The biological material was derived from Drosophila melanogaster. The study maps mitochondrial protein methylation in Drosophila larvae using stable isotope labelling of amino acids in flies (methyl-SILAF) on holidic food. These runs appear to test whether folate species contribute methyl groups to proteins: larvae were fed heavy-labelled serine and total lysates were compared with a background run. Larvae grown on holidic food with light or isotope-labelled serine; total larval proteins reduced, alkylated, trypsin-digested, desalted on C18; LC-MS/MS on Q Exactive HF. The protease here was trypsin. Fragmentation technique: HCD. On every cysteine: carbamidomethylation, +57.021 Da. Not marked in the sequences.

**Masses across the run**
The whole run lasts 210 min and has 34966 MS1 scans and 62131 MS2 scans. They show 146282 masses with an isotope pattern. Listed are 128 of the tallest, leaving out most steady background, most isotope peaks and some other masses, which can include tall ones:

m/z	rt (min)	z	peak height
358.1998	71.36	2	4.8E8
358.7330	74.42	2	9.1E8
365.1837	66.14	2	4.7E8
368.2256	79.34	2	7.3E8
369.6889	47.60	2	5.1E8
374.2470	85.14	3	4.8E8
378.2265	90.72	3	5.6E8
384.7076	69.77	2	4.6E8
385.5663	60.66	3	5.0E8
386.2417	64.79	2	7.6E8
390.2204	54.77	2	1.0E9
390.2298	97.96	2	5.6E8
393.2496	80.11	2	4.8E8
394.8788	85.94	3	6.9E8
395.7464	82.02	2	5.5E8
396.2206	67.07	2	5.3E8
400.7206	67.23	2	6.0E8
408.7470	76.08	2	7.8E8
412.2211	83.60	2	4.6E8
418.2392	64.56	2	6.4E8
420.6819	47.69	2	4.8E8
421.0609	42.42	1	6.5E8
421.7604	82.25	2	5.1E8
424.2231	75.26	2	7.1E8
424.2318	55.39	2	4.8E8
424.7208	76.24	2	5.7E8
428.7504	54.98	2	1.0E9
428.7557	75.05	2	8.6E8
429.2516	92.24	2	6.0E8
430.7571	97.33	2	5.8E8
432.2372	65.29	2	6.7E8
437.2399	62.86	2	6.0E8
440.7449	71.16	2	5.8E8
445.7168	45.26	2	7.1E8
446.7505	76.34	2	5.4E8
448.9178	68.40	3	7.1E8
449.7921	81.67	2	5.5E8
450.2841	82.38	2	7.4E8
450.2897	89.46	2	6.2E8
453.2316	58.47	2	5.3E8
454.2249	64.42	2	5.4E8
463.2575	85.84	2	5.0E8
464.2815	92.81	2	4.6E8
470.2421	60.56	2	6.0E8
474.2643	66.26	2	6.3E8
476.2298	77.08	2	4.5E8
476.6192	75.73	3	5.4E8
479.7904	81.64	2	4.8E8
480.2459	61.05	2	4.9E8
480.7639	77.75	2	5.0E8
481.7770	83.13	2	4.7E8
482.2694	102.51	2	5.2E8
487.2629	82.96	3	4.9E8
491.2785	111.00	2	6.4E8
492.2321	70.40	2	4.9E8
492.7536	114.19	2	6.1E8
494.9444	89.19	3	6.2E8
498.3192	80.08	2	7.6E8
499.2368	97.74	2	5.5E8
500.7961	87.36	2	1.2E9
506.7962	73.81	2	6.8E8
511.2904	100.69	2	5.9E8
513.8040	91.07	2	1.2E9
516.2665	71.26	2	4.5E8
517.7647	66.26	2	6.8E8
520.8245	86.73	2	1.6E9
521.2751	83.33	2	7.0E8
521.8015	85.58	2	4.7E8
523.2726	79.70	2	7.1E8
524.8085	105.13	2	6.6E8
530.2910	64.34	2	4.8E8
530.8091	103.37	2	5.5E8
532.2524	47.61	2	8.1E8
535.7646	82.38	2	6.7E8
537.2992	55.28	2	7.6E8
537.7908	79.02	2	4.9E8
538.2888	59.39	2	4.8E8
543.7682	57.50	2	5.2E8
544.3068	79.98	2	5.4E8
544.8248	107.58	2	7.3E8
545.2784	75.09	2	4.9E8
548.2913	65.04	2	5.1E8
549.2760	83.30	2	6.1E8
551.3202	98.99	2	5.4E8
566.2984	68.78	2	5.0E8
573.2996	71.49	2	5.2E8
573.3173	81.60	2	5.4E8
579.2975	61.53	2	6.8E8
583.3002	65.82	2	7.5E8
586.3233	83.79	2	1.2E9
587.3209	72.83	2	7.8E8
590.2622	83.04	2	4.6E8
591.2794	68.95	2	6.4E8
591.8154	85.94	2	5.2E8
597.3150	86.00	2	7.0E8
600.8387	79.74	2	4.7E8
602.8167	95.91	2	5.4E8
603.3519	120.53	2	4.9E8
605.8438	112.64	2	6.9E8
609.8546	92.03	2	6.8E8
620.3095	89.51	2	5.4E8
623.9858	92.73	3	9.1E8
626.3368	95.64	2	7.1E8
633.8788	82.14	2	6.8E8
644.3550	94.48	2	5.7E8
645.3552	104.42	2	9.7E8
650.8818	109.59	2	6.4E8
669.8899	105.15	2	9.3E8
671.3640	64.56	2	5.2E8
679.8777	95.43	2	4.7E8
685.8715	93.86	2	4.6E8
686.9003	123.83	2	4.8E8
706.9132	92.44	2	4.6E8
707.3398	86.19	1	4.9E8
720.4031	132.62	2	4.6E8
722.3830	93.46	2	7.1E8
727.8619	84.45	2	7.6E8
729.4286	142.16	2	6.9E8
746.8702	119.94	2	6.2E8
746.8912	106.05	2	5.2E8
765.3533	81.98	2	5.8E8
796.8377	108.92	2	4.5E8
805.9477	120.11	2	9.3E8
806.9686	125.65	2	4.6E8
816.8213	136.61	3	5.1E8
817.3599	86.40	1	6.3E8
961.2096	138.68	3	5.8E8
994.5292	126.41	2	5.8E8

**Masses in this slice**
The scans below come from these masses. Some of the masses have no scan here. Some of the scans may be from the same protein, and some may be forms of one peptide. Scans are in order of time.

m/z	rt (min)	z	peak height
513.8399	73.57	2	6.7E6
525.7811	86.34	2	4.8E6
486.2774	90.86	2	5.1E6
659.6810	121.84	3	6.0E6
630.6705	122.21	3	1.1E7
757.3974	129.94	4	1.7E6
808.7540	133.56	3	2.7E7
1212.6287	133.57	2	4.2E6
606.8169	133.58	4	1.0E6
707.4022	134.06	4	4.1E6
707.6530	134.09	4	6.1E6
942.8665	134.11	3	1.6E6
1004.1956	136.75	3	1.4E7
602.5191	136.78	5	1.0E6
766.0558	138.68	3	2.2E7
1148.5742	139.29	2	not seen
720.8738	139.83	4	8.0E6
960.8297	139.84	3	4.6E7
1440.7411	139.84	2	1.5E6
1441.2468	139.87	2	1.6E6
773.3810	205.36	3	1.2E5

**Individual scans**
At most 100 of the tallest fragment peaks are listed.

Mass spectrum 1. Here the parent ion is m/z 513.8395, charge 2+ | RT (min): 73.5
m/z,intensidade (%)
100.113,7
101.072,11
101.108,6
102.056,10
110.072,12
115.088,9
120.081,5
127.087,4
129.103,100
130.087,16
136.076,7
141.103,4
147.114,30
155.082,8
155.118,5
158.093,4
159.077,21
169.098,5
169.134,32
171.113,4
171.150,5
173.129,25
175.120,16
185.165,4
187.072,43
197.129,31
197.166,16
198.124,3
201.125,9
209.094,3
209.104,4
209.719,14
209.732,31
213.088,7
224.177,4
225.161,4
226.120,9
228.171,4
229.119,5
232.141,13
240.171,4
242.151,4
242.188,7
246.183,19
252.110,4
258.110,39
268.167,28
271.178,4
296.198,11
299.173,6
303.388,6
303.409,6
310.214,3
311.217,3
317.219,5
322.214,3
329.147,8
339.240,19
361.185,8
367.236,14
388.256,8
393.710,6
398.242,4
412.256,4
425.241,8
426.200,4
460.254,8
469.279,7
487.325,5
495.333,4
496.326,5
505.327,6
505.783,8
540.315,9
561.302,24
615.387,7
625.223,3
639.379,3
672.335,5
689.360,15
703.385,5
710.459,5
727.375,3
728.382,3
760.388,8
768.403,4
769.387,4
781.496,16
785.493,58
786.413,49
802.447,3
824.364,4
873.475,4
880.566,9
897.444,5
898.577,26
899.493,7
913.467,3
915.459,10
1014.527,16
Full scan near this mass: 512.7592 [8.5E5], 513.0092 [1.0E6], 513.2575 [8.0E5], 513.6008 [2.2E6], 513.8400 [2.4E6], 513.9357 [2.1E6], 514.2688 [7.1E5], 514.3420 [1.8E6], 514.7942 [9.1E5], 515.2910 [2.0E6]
Best match: KIGLQVAAVK
Confidence: confident
Lower-ranked matches: none
Source protein: Heat shock protein 60A (Hsp60A, O02649)
Peak labels: 147.114 (y1), 246.183 (y2), 317.219 (y3), 388.256 (y4), 487.325 (y5), 615.387 (y6), 785.493 (y8), 898.577 (y9), 242.188 (b2), 710.459 (b7), 781.496 (b8), 880.566 (b9), 129.103 (y1-H2O), 130.087 (y1-NH3), 228.171 (y2-H2O), 224.177 (b2-H2O), 225.161 (b2-NH3), 101.108 (a1), 505.327 (precursor-NH3(2+)), 242.151 (internal-VAA), 299.173 (internal-GLQ), 398.242 (internal-GLQV), 412.256 (internal-IGLQ), 101.072 (imm Q)

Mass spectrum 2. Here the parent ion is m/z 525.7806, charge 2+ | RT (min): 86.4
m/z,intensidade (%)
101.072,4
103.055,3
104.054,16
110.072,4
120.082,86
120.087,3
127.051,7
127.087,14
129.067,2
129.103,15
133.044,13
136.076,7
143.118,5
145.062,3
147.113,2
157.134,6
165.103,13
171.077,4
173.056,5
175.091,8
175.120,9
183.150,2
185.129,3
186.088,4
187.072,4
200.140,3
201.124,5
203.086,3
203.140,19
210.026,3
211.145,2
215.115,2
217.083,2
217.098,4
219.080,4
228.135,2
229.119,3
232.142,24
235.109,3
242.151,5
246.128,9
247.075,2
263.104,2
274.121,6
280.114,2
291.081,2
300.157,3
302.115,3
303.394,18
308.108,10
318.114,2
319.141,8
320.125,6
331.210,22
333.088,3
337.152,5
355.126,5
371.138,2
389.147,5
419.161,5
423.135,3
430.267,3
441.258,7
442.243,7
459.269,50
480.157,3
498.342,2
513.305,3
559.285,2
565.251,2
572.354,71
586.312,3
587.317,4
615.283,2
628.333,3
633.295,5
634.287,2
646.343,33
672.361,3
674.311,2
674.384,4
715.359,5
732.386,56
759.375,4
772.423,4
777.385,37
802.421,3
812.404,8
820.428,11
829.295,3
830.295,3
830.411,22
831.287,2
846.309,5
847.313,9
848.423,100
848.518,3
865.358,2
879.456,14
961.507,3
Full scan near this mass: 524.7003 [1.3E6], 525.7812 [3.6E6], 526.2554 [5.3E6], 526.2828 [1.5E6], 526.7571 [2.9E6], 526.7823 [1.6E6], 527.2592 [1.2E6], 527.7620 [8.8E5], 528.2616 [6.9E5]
Best match: KSTLTDMAIA
Confidence: confident
Lower-ranked matches: none
Source protein: Heat shock protein 60A (Hsp60A, O02649)
Peak labels: 203.140 (y2), 430.267 (b4), 646.343 (b6), 777.385 (b7), 848.423 (b8), 961.507 (b9), 185.129 (y2-H2O), 300.157 (b3-NH3), 513.305 (b5-H2O), 628.333 (b6-H2O), 759.375 (b7-H2O), 830.411 (b8-H2O), 820.428 (a8), 318.114 (internal-DMA), 419.161 (internal-TDMA), 104.054 (imm M)

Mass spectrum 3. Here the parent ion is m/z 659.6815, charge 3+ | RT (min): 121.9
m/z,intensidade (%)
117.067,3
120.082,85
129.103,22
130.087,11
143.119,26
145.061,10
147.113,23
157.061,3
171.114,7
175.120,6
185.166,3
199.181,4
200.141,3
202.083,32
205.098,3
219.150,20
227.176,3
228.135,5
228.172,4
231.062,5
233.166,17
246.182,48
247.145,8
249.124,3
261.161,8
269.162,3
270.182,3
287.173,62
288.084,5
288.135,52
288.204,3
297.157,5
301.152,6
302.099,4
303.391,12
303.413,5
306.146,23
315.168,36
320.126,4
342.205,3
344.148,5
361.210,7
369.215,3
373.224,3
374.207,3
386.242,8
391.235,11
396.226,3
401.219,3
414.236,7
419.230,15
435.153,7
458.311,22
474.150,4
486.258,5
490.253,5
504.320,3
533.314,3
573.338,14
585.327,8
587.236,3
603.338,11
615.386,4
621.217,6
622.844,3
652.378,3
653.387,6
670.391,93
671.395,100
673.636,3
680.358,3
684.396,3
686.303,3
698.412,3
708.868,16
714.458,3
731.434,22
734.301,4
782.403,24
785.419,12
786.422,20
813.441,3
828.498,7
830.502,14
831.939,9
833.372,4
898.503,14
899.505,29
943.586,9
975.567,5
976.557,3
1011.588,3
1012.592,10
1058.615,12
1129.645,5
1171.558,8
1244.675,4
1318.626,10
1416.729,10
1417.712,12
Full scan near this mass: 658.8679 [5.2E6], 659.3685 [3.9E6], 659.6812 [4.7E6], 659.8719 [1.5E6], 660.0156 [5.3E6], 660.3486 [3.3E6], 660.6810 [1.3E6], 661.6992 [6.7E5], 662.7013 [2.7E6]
Best match: SGGIVFGDDADLVKLEDVK
Confidence: confident
Lower-ranked matches: none
Source protein: Heat shock protein 60A (Hsp60A, O02649)
Peak labels: 147.113 (y1), 246.182 (y2), 361.210 (y3), 490.253 (y4), 603.338 (y5), 731.434 (y6), 830.502 (y7), 943.586 (y8), 1058.615 (y9), 1129.645 (y10), 1244.675 (y11), 622.844 (y11(2+)), 680.358 (y12(2+)), 1416.729 (y13), 708.868 (y13(2+)), 782.403 (y14(2+)), 831.939 (y15(2+)), 145.061 (b2), 202.083 (b3), 315.168 (b4), 414.236 (b5), 129.103 (y1-H2O), 130.087 (y1-NH3), 228.172 (y2-H2O), 585.327 (y5-H2O), 297.157 (b4-H2O), 396.226 (b5-H2O), 117.067 (a2), 287.173 (a4), 386.242 (a5), 228.135 (internal-GGI), 270.182 (internal-GIV), 288.084 (internal-GDD), 302.099 (internal-DDA), 320.126 (internal-FGD), 344.148 (internal-EDV), 435.153 (internal-FGDD), 486.258 (internal-KLED), 120.082 (imm F)

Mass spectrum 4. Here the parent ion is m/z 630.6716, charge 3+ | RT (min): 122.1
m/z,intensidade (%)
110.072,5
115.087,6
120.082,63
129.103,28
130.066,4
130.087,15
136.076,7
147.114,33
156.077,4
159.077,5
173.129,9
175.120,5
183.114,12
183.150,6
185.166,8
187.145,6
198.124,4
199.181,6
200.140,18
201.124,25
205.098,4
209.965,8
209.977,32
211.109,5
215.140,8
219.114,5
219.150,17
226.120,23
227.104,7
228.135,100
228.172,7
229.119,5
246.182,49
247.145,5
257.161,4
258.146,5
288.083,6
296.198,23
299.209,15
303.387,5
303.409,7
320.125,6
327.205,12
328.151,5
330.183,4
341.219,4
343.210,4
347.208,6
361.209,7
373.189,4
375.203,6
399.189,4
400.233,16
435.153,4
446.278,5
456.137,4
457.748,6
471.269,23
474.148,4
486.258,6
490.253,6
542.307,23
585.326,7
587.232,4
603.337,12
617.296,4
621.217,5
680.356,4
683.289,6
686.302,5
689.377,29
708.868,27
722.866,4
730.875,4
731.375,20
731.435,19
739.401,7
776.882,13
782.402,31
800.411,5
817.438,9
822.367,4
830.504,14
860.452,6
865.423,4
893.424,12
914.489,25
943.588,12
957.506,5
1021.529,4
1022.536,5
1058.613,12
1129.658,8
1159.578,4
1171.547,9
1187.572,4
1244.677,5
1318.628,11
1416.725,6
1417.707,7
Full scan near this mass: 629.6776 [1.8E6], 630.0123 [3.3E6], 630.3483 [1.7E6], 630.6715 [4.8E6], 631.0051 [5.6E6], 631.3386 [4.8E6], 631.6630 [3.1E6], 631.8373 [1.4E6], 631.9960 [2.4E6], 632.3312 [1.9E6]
Against scan 3, this peptide measures about 87.03 Da lighter. Shared peaks include that scan's y8, y9, y10, y11, y12(2+), y13, y13(2+) and y14(2+). Moved by the same mass: scan 3's b4 to 228.135 (b3 here), b5 to 327.205 (b4 here).
Best match: GGIVFGDDADLVKLEDVK
Confidence: confident
Lower-ranked matches: none
Source protein: Heat shock protein 60A (Hsp60A, O02649)
Peak labels: 147.114 (y1), 246.182 (y2), 361.209 (y3), 490.253 (y4), 603.337 (y5), 731.435 (y6), 830.504 (y7), 943.588 (y8), 1058.613 (y9), 1129.658 (y10), 1244.677 (y11), 680.356 (y12(2+)), 1416.725 (y13), 708.868 (y13(2+)), 782.402 (y14(2+)), 228.135 (b3), 327.205 (b4), 1159.578 (b12), 129.103 (y1-H2O), 130.087 (y1-NH3), 228.172 (y2-H2O), 585.326 (y5-H2O), 200.140 (a3), 299.209 (a4), 201.124 (internal-DL-CO), 205.098 (internal-FG), 219.150 (internal-VF-CO), 229.119 (internal-DL), 247.145 (internal-VF), 288.083 (internal-GDD), 320.125 (internal-FGD), 435.153 (internal-FGDD), 486.258 (internal-KLED), 120.082 (imm F)

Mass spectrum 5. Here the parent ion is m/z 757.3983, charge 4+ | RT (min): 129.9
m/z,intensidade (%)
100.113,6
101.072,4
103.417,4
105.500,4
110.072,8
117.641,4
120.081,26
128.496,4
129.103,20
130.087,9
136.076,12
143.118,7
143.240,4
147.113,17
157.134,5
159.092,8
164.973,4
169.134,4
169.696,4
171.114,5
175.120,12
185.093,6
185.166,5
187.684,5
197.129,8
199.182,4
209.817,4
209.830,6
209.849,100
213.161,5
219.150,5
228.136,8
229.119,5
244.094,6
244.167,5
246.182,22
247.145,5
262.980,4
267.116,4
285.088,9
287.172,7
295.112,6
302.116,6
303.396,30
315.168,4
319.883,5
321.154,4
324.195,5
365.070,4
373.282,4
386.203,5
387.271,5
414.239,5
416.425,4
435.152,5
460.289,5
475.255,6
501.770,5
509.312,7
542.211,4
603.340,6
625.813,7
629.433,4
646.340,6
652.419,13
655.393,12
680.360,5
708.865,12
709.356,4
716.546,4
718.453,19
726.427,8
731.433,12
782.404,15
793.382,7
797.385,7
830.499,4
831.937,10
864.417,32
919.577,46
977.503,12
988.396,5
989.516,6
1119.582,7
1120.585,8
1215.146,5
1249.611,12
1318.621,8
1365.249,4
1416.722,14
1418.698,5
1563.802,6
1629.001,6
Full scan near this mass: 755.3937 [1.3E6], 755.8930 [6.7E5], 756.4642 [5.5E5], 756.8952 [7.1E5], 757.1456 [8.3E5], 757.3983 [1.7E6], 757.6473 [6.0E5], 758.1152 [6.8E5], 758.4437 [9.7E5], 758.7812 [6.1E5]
Best match: KSTLTDM[Oxidation]AIASGGIVFGDDADLVKLEDVK picked at isotope +2
Confidence: confident
Lower-ranked matches: none
Source protein: Heat shock protein 60A (Hsp60A, O02649)
Peak labels: 147.113 (y1), 246.182 (y2), 603.340 (y5), 731.433 (y6), 830.499 (y7), 680.360 (y12(2+)), 1416.722 (y13), 708.865 (y13(2+)), 1563.802 (y14), 782.404 (y14(2+)), 831.937 (y15(2+)), 159.092 (b3(2+)), 646.340 (b6), 793.382 (b7), 864.417 (b8), 977.503 (b9), 1249.611 (b13), 129.103 (y1-H2O), 130.087 (y1-NH3), 228.136 (internal-GGI), 315.168 (internal-SGGI), 435.152 (internal-FGDD), 120.081 (imm F)

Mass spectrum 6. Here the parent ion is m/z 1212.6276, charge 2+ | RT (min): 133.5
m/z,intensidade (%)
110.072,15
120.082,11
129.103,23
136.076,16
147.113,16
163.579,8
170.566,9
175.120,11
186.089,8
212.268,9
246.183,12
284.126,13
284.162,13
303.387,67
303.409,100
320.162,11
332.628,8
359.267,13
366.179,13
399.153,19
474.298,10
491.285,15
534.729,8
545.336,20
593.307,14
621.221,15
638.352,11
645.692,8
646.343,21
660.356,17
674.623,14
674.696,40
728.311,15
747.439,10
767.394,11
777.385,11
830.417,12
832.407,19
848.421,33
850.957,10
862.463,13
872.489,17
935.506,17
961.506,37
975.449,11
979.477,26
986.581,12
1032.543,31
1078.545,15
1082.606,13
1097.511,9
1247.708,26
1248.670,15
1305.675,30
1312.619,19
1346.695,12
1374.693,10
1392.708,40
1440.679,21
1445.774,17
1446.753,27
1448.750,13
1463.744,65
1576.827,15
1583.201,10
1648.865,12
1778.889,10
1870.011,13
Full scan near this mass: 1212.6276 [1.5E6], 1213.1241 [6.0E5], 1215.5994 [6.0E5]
Relative to scan 2, the neutral mass is about 1373.69 Da heavier. Recurring here: that scan's b6, b7, b8 and b9. Shifted by that mass: that scan's y2 to 1576.827 (y16 here).
Best match: KSTLTDMAIASGGIVFGDDADLVK
Confidence: confident
Lower-ranked matches: none
Source protein: Heat shock protein 60A (Hsp60A, O02649)
Peak labels: 147.113 (y1), 246.183 (y2), 359.267 (y3), 474.298 (y4), 545.336 (y5), 660.356 (y6), 832.407 (y8), 979.477 (y9), 1078.545 (y10), 1305.675 (y13), 1392.708 (y14), 1463.744 (y15), 1576.827 (y16), 646.343 (b6), 777.385 (b7), 848.421 (b8), 961.506 (b9), 1032.543 (b10), 1346.695 (b14), 1445.774 (b15), 129.103 (y1-H2O), 1374.693 (y14-H2O), 830.417 (b8-H2O), 120.082 (imm F)

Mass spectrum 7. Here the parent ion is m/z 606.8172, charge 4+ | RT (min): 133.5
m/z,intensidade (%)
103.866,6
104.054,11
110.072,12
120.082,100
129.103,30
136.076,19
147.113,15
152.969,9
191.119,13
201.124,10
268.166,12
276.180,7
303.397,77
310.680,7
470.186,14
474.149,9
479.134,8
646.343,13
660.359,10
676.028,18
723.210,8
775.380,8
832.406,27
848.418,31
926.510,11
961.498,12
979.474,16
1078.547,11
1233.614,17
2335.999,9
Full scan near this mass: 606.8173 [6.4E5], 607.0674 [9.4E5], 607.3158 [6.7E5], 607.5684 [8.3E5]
Same neutral mass as scan 6, in a different charge state and at about the same time. Recurring here: scan 6's b6, b8, b9, y1, y6, y8, y9 and y10.
Best match: KSTLTDMAIASGGIVFGDDADLVK
Confidence: fairly confident
Lower-ranked matches: none
Source protein: Heat shock protein 60A (Hsp60A, O02649)
Peak labels: 147.113 (y1), 660.359 (y6), 775.380 (y7), 832.406 (y8), 979.474 (y9), 1078.547 (y10), 646.343 (b6), 848.418 (b8), 961.498 (b9), 1233.614 (b13), 129.103 (y1-H2O), 104.054 (imm M), 120.082 (imm F)

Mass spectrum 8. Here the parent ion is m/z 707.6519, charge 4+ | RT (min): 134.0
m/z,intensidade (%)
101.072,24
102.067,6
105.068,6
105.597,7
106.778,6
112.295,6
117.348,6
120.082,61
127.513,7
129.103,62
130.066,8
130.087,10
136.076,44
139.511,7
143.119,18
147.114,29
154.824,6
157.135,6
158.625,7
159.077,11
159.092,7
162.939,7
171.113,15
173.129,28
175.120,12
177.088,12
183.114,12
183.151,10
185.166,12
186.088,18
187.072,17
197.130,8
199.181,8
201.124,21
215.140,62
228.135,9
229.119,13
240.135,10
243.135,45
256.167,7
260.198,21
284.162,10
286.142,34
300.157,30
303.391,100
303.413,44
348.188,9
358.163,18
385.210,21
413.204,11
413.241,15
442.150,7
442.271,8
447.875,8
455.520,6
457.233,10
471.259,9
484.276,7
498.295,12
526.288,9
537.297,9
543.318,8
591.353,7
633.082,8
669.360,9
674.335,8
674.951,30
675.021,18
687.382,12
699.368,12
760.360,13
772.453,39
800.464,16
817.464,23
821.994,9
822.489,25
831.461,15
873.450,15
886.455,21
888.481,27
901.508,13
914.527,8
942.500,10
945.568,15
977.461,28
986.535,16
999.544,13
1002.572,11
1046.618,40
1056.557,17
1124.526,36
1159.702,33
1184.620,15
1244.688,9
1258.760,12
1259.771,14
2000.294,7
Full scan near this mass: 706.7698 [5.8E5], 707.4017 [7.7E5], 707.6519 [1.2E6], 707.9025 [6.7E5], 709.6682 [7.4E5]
Best match: LEDVKVSDLGQVGEVVITKDDTLLLK picked at isotope +1
Confidence: confident
Lower-ranked matches: none
Source protein: Heat shock protein 60A (Hsp60A, O02649)
Peak labels: 147.114 (y1), 260.198 (y2), 817.464 (y7), 945.568 (y8), 1046.618 (y9), 1159.702 (y10), 1258.760 (y11), 772.453 (y14(2+)), 821.994 (y15(2+)), 914.527 (y17(2+)), 243.135 (b2), 358.163 (b3), 457.233 (b4), 886.455 (b8), 999.544 (b9), 1056.557 (b10), 1184.620 (b11), 129.103 (y1-H2O), 130.087 (y1-NH3), 284.162 (b5-H2O(2+)), 215.140 (a2), 286.142 (internal-DLG), 385.210 (internal-VGEV), 442.271 (internal-DVKV), 101.072 (imm Q), 822.489 (y15(2+)+i), 1259.771 (y11+i)

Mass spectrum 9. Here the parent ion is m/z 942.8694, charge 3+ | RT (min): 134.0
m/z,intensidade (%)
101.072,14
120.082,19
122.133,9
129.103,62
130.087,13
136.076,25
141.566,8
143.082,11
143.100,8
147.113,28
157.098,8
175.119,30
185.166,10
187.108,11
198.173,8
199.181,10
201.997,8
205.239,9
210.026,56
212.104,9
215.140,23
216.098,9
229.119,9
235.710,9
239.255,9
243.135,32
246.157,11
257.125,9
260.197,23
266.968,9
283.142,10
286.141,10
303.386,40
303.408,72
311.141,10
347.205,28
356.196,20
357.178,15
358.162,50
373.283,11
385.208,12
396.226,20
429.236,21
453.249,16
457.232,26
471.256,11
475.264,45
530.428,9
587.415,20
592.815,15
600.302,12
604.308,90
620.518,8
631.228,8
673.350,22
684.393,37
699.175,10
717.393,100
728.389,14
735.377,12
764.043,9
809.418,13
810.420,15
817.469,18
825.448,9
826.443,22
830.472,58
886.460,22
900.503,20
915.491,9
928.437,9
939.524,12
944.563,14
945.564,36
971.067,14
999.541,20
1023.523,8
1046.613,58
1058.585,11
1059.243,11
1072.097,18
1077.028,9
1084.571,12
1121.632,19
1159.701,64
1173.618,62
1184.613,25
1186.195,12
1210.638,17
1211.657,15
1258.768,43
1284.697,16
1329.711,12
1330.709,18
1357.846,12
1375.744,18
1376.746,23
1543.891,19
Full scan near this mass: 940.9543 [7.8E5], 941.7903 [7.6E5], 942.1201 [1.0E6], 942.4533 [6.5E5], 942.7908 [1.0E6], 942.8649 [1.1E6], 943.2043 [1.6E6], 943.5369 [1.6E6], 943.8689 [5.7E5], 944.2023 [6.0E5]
Best match: LEDVKVSDLGQVGEVVITKDDTLLLK
Confidence: confident
Lower-ranked matches: none
Source protein: Heat shock protein 60A (Hsp60A, O02649)
Peak labels: 147.113 (y1), 260.197 (y2), 373.283 (y3), 587.415 (y5), 817.469 (y7), 945.564 (y8), 1046.613 (y9), 1159.701 (y10), 1258.768 (y11), 1357.846 (y12), 1543.891 (y14), 971.067 (y18(2+)), 1072.097 (y20(2+)), 1121.632 (y21(2+)), 243.135 (b2), 358.162 (b3), 457.232 (b4), 684.393 (b6), 886.460 (b8), 999.541 (b9), 1184.613 (b11), 592.815 (b11(2+)), 735.377 (b14(2+)), 129.103 (y1-H2O), 130.087 (y1-NH3), 825.448 (b16-H2O(2+)), 215.140 (a2), 429.236 (a4), 286.141 (internal-DLG), 385.208 (internal-VGEV), 101.072 (imm Q)

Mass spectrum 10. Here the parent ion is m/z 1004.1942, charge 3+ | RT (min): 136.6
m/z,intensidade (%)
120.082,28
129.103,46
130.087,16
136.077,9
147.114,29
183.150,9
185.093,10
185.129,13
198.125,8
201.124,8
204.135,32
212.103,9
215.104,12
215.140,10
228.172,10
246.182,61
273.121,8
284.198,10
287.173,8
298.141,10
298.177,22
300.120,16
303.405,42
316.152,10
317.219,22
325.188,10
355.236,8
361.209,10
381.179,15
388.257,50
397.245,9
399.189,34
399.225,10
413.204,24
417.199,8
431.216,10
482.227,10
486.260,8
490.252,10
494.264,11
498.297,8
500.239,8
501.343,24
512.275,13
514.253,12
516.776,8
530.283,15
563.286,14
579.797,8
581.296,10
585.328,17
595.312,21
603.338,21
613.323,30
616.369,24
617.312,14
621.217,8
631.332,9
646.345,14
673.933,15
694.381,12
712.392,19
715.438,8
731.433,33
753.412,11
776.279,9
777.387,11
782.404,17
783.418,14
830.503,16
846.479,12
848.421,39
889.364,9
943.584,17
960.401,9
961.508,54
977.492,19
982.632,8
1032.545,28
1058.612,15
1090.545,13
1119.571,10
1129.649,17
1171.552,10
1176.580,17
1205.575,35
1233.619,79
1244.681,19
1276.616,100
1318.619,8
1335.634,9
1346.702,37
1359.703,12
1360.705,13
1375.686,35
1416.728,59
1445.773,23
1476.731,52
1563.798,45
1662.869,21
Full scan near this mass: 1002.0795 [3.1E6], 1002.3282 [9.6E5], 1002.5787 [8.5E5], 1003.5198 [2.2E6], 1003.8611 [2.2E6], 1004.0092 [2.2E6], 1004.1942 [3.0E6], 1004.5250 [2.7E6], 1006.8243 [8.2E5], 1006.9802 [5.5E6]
Best match: KSTLTDMAIASGGIVFGDDADLVKLEDVK picked at isotope +2
Confidence: confident
Lower-ranked matches: none
Source protein: Heat shock protein 60A (Hsp60A, O02649)
Peak labels: 147.114 (y1), 246.182 (y2), 361.209 (y3), 490.252 (y4), 603.338 (y5), 731.433 (y6), 830.503 (y7), 943.584 (y8), 1058.612 (y9), 1129.649 (y10), 1244.681 (y11), 1359.703 (y12), 1416.728 (y13), 1563.798 (y14), 782.404 (y14(2+)), 1662.869 (y15), 646.345 (b6), 777.387 (b7), 848.421 (b8), 961.508 (b9), 1032.545 (b10), 516.776 (b10(2+)), 1119.571 (b11), 1233.619 (b13), 617.312 (b13(2+)), 1346.702 (b14), 1445.773 (b15), 129.103 (y1-H2O), 130.087 (y1-NH3), 228.172 (y2-H2O), 585.328 (y5-H2O), 198.125 (b2-H2O), 579.797 (b12-H2O(2+)), 185.129 (internal-AI), 215.104 (internal-DV), 215.140 (internal-TL), 273.121 (internal-ASGG), 399.225 (internal-ADLV), 431.216 (internal-TLTD), 486.260 (internal-KLED), 120.082 (imm F), 1360.705 (y12+i)

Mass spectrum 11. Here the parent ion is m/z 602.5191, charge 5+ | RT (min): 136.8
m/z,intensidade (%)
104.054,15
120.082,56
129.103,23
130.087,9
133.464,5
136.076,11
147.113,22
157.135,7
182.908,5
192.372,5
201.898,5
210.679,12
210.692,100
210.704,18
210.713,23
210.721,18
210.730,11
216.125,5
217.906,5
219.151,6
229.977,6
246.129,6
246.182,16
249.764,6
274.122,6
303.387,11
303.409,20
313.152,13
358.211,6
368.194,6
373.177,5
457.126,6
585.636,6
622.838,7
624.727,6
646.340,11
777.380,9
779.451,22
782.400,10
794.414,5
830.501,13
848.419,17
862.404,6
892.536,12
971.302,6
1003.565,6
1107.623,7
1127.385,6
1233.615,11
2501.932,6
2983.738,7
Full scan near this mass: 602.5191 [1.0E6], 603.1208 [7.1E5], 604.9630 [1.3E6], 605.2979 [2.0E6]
Relative to scan 6, the neutral mass is about 584.32 Da heavier. The peaks in common include that scan's b6, b7, b8, y1 and y2.
Best match: KSTLTDMAIASGGIVFGDDADLVKLEDVK
Confidence: fairly confident
Lower-ranked matches: none
Source protein: Heat shock protein 60A (Hsp60A, O02649)
Peak labels: 147.113 (y1), 246.182 (y2), 830.501 (y7), 622.838 (y11(2+)), 782.400 (y14(2+)), 646.340 (b6), 777.380 (b7), 848.419 (b8), 1233.615 (b13), 129.103 (y1-H2O), 130.087 (y1-NH3), 104.054 (imm M), 120.082 (imm F)

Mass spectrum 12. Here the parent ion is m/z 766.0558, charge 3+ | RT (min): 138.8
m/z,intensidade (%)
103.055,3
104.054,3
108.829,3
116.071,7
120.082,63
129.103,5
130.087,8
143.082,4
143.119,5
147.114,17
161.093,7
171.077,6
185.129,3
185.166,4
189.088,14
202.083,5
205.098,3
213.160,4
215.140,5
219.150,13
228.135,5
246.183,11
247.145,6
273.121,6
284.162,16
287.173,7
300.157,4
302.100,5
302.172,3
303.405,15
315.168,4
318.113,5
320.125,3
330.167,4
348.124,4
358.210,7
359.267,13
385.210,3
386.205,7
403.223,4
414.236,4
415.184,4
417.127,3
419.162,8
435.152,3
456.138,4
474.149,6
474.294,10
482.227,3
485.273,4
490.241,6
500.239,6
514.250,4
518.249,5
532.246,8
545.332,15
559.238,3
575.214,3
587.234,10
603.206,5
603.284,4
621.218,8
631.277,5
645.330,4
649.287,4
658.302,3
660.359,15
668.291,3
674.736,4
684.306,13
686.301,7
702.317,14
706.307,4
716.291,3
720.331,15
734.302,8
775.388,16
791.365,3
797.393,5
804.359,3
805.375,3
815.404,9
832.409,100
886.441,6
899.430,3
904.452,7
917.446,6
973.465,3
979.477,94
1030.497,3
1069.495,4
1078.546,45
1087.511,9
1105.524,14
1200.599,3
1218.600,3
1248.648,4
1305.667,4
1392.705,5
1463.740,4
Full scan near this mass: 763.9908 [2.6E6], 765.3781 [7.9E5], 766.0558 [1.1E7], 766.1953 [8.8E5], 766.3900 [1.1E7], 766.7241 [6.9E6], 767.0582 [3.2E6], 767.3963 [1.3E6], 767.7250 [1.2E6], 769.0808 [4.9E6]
Compared with scan 7, the neutral mass is about 128.09 Da lighter. The peaks in common include scan 7's y1, y6, y7, y8, y9 and y10. Shifted by that mass: scan 7's b6 to 518.249 (b5 here), b8 to 720.331 (b7 here), b13 to 1105.524 (b12 here).
Best match: STLTDMAIASGGIVFGDDADLVK
Confidence: confident
Lower-ranked matches: none
Source protein: Heat shock protein 60A (Hsp60A, O02649)
Peak labels: 147.114 (y1), 246.183 (y2), 359.267 (y3), 474.294 (y4), 545.332 (y5), 660.359 (y6), 775.388 (y7), 832.409 (y8), 979.477 (y9), 490.241 (y9(2+)), 1078.546 (y10), 1248.648 (y12), 1305.667 (y13), 1392.705 (y14), 1463.740 (y15), 189.088 (b2), 302.172 (b3), 403.223 (b4), 518.249 (b5), 649.287 (b6), 720.331 (b7), 904.452 (b9), 1105.524 (b12), 1218.600 (b13), 129.103 (y1-H2O), 130.087 (y1-NH3), 171.077 (b2-H2O), 284.162 (b3-H2O), 385.210 (b4-H2O), 500.239 (b5-H2O), 631.277 (b6-H2O), 702.317 (b7-H2O), 815.404 (b8-H2O), 886.441 (b9-H2O), 973.465 (b10-H2O), 1030.497 (b11-H2O), 1087.511 (b12-H2O), 1200.599 (b13-H2O), 161.093 (a2), 185.129 (internal-AI), 185.166 (internal-IV-CO), 202.083 (internal-SGG), 205.098 (internal-FG), 213.160 (internal-IV), 215.140 (internal-TL), 219.150 (internal-VF-CO), 228.135 (internal-GGI), 247.145 (internal-VF), 273.121 (internal-ASGG), 300.157 (internal-ADL), 302.100 (internal-DDA), 315.168 (internal-SGGI), 318.113 (internal-DMA), 320.125 (internal-FGD), 330.167 (internal-LTD), 348.124 (internal-TDM), 415.184 (internal-DADL), 417.127 (internal-DDAD), 419.162 (internal-TDMA), 435.152 (internal-FGDD), 104.054 (imm M), 120.082 (imm F)

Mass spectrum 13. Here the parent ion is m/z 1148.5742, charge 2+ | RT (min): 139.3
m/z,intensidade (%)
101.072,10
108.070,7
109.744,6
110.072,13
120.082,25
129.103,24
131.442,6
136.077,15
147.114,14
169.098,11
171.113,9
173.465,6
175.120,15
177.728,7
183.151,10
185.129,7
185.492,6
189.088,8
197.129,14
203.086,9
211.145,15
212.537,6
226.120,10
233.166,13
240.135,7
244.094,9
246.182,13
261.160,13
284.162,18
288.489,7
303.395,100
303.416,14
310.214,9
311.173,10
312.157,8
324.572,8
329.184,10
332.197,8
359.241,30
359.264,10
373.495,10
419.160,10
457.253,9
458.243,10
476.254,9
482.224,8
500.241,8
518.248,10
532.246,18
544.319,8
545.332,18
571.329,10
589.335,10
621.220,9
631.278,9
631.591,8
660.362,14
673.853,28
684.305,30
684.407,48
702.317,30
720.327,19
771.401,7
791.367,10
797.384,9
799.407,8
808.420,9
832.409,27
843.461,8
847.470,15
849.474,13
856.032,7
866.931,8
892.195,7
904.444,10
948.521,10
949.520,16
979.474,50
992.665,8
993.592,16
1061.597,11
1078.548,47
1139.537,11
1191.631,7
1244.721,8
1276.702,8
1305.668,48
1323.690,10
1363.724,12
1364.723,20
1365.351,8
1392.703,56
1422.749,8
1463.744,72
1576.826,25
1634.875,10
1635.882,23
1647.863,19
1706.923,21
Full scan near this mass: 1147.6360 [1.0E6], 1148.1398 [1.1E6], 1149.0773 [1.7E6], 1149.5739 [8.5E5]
The same neutral mass as scan 12, in a different charge state. Shared peaks include scan 12's y5, y6, y8, y9, y10, y13, y14 and y15.
Best match: STLTDMAIASGGIVFGDDADLVK
Confidence: confident
Lower-ranked matches: none
Source protein: Heat shock protein 60A (Hsp60A, O02649)
Peak labels: 147.114 (y1), 246.182 (y2), 359.264 (y3), 545.332 (y5), 660.362 (y6), 832.409 (y8), 979.474 (y9), 1078.548 (y10), 1191.631 (y11), 1305.668 (y13), 1392.703 (y14), 1463.744 (y15), 1576.826 (y16), 1647.863 (y17), 189.088 (b2), 518.248 (b5), 720.327 (b7), 904.444 (b9), 129.103 (y1-H2O), 284.162 (b3-H2O), 500.241 (b5-H2O), 631.278 (b6-H2O), 702.317 (b7-H2O), 329.184 (internal-IASG), 419.160 (internal-TDMA), 120.082 (imm F)
Probable second peptide in the scan: FLAGSLAGITSQSLTYPLDLAR, 2+, precursor 1147.64. Ions: 175.120 (y1), 261.160 (b2), 332.197 (b3), 359.241 (y3), 476.254 (b5), 589.335 (b6), 684.407 (y6), 847.470 (y7), 948.521 (y8), 1061.597 (y9), 1276.702 (y11), 1363.724 (y12), 1634.875 (y15)

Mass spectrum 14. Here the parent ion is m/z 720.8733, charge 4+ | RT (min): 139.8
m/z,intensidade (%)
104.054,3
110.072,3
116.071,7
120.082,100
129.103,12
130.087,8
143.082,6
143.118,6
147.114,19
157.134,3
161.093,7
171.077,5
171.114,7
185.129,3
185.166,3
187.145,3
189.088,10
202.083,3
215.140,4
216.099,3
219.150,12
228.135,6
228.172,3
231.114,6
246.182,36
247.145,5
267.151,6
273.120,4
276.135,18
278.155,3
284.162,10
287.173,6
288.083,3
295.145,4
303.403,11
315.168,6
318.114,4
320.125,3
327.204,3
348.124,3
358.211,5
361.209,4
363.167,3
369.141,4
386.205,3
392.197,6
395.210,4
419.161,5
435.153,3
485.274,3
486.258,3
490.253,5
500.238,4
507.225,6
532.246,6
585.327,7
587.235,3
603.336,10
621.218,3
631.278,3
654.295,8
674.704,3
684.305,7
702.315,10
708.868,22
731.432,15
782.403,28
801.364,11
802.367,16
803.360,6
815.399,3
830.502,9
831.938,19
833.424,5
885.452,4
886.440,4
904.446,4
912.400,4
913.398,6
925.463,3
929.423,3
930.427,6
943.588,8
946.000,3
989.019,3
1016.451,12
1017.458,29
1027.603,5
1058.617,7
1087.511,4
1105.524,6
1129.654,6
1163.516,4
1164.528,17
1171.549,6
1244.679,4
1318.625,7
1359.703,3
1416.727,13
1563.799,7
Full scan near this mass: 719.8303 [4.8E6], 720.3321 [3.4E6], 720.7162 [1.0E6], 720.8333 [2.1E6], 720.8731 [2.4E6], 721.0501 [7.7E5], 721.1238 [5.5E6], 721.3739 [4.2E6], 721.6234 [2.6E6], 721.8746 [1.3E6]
Against scan 11, this peptide measures about 128.10 Da lighter. Shared peaks include that scan's y1, y2, y7 and y14(2+). Shifted by that mass: that scan's b13 to 1105.524 (b12 here).
Best match: STLTDMAIASGGIVFGDDADLVKLEDVK
Confidence: confident
Lower-ranked matches: none
Source protein: Heat shock protein 60A (Hsp60A, O02649)
Peak labels: 147.114 (y1), 246.182 (y2), 361.209 (y3), 490.253 (y4), 603.336 (y5), 731.432 (y6), 830.502 (y7), 943.588 (y8), 1058.617 (y9), 1129.654 (y10), 1244.679 (y11), 1359.703 (y12), 1416.727 (y13), 708.868 (y13(2+)), 1563.799 (y14), 782.403 (y14(2+)), 831.938 (y15(2+)), 989.019 (y19(2+)), 189.088 (b2), 904.446 (b9), 1105.524 (b12), 129.103 (y1-H2O), 130.087 (y1-NH3), 228.172 (y2-H2O), 585.327 (y5-H2O), 171.077 (b2-H2O), 284.162 (b3-H2O), 500.238 (b5-H2O), 631.278 (b6-H2O), 702.315 (b7-H2O), 815.399 (b8-H2O), 886.440 (b9-H2O), 1087.511 (b12-H2O), 161.093 (a2), 143.118 (internal-GI-CO), 157.134 (internal-AI-CO), 171.114 (internal-GI), 185.129 (internal-AI), 187.145 (internal-TL-CO), 202.083 (internal-SGG), 215.140 (internal-TL), 216.099 (internal-ASG), 219.150 (internal-VF-CO), 228.135 (internal-GGI), 247.145 (internal-VF), 273.120 (internal-ASGG), 288.083 (internal-GDD), 315.168 (internal-SGGI), 318.114 (internal-DMA), 320.125 (internal-FGD), 327.204 (internal-GGIV), 348.124 (internal-TDM), 419.161 (internal-TDMA), 435.153 (internal-FGDD), 486.258 (internal-KLED), 104.054 (imm M), 120.082 (imm F)

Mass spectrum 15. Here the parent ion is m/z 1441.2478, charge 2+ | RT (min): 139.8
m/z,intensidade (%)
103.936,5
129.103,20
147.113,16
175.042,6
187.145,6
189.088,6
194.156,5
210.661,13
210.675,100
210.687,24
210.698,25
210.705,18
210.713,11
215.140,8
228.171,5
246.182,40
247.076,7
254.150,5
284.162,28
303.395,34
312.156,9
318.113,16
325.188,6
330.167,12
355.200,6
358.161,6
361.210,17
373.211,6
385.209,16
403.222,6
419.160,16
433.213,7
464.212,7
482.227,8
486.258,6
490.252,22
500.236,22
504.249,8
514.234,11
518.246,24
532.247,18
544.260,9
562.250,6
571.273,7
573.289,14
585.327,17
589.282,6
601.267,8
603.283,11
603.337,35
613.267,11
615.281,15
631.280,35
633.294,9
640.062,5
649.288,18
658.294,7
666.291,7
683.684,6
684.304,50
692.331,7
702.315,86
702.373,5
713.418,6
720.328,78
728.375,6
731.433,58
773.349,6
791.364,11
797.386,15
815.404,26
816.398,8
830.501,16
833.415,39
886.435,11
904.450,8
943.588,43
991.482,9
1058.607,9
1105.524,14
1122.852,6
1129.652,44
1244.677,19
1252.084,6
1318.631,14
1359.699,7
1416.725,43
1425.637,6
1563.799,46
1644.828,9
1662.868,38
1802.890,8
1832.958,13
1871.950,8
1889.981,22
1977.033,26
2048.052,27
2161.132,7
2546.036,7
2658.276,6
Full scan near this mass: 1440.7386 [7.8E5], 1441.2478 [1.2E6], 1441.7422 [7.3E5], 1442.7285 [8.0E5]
Best match: STLTDMAIASGGIVFGDDADLVKLEDVK picked at isotope +1
Confidence: confident
Lower-ranked matches: none
Source protein: Heat shock protein 60A (Hsp60A, O02649)
Peak labels: 147.113 (y1), 246.182 (y2), 361.210 (y3), 490.252 (y4), 603.337 (y5), 731.433 (y6), 830.501 (y7), 943.588 (y8), 1058.607 (y9), 1129.652 (y10), 1244.677 (y11), 1359.699 (y12), 1416.725 (y13), 1563.799 (y14), 1662.868 (y15), 1832.958 (y17), 1889.981 (y18), 1977.033 (y19), 2048.052 (y20), 2161.132 (y21), 189.088 (b2), 403.222 (b4), 518.246 (b5), 649.288 (b6), 720.328 (b7), 833.415 (b8), 904.450 (b9), 991.482 (b10), 1105.524 (b12), 129.103 (y1-H2O), 228.171 (y2-H2O), 585.327 (y5-H2O), 713.418 (y6-H2O), 284.162 (b3-H2O), 385.209 (b4-H2O), 500.236 (b5-H2O), 631.280 (b6-H2O), 702.315 (b7-H2O), 815.404 (b8-H2O), 886.435 (b9-H2O), 692.331 (a7), 187.145 (internal-TL-CO), 215.140 (internal-TL), 247.076 (internal-DM), 312.156 (internal-LTD-H2O), 318.113 (internal-DMA), 330.167 (internal-LTD), 358.161 (internal-LED), 419.160 (internal-TDMA), 486.258 (internal-KLED)

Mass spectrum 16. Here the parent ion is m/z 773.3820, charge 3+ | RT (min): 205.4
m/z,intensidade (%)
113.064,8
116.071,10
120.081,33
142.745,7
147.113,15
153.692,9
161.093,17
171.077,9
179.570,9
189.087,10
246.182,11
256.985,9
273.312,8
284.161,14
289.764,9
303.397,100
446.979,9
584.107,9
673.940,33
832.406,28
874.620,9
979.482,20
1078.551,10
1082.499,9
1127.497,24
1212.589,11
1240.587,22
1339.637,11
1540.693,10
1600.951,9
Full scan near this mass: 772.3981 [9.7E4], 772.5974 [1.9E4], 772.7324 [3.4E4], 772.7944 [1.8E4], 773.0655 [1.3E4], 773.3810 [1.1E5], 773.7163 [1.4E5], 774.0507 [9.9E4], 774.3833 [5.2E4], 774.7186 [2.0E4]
Best match: STLTDMAIASGGIVFGDDADLVK, carrying a sodium ion in place of a proton (+21.982 Da) at an undetermined site
Confidence: tentative
Lower-ranked matches: none
Source protein: Heat shock protein 60A (Hsp60A, O02649), if the peptide is right
Peak labels: 147.113 (y1), 246.182 (y2), 832.406 (y8), 979.482 (y9), 1078.551 (y10), 189.087 (b2), 1127.497 (b12), 1240.587 (b13), 171.077 (b2-H2O), 284.161 (b3-H2O), 161.093 (a2), 1212.589 (a13), 120.081 (imm F)

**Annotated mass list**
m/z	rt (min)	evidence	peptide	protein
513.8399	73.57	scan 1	KIGLQVAAVK	Hsp60A
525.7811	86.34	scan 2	KSTLTDMAIA	Hsp60A
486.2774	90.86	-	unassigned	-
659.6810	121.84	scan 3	SGGIVFGDDADLVKLEDVK	Hsp60A
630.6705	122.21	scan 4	GGIVFGDDADLVKLEDVK	Hsp60A
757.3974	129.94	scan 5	KSTLTDM[Oxidation]AIASGGIVFGDDADLVKLEDVK picked at isotope +2	Hsp60A
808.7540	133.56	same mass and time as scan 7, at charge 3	KSTLTDMAIASGGIVFGDDADLVK	Hsp60A
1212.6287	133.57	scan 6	KSTLTDMAIASGGIVFGDDADLVK	Hsp60A
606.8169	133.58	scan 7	KSTLTDMAIASGGIVFGDDADLVK	Hsp60A
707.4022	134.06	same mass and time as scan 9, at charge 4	LEDVKVSDLGQVGEVVITKDDTLLLK	Hsp60A
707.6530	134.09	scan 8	LEDVKVSDLGQVGEVVITKDDTLLLK picked at isotope +1	Hsp60A
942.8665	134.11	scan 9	LEDVKVSDLGQVGEVVITKDDTLLLK	Hsp60A
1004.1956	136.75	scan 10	KSTLTDMAIASGGIVFGDDADLVKLEDVK picked at isotope +2	Hsp60A
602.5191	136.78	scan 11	KSTLTDMAIASGGIVFGDDADLVKLEDVK	Hsp60A
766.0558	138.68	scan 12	STLTDMAIASGGIVFGDDADLVK	Hsp60A
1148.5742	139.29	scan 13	STLTDMAIASGGIVFGDDADLVK	Hsp60A
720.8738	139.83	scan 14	STLTDMAIASGGIVFGDDADLVKLEDVK	Hsp60A
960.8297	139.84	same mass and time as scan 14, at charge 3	STLTDMAIASGGIVFGDDADLVKLEDVK	Hsp60A
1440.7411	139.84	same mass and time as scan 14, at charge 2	STLTDMAIASGGIVFGDDADLVKLEDVK	Hsp60A
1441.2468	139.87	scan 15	STLTDMAIASGGIVFGDDADLVKLEDVK picked at isotope +1	Hsp60A
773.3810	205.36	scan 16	STLTDMAIASGGIVFGDDADLVK and a sodium ion in place of a proton (+21.982 Da), position not fixed by the fragments (only a guess)	Hsp60A, if the peptide is right

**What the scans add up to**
- Scans 1, 2, 3, 4, 5, 6, 7, 8, 9, 10, 11, 12, 13, 14 and 15: 9 peptides of Heat shock protein 60A (Hsp60A, O02649). These scans cover residues 288-297 and 306-355 of its 573 residues. Scan 16 may belong here too.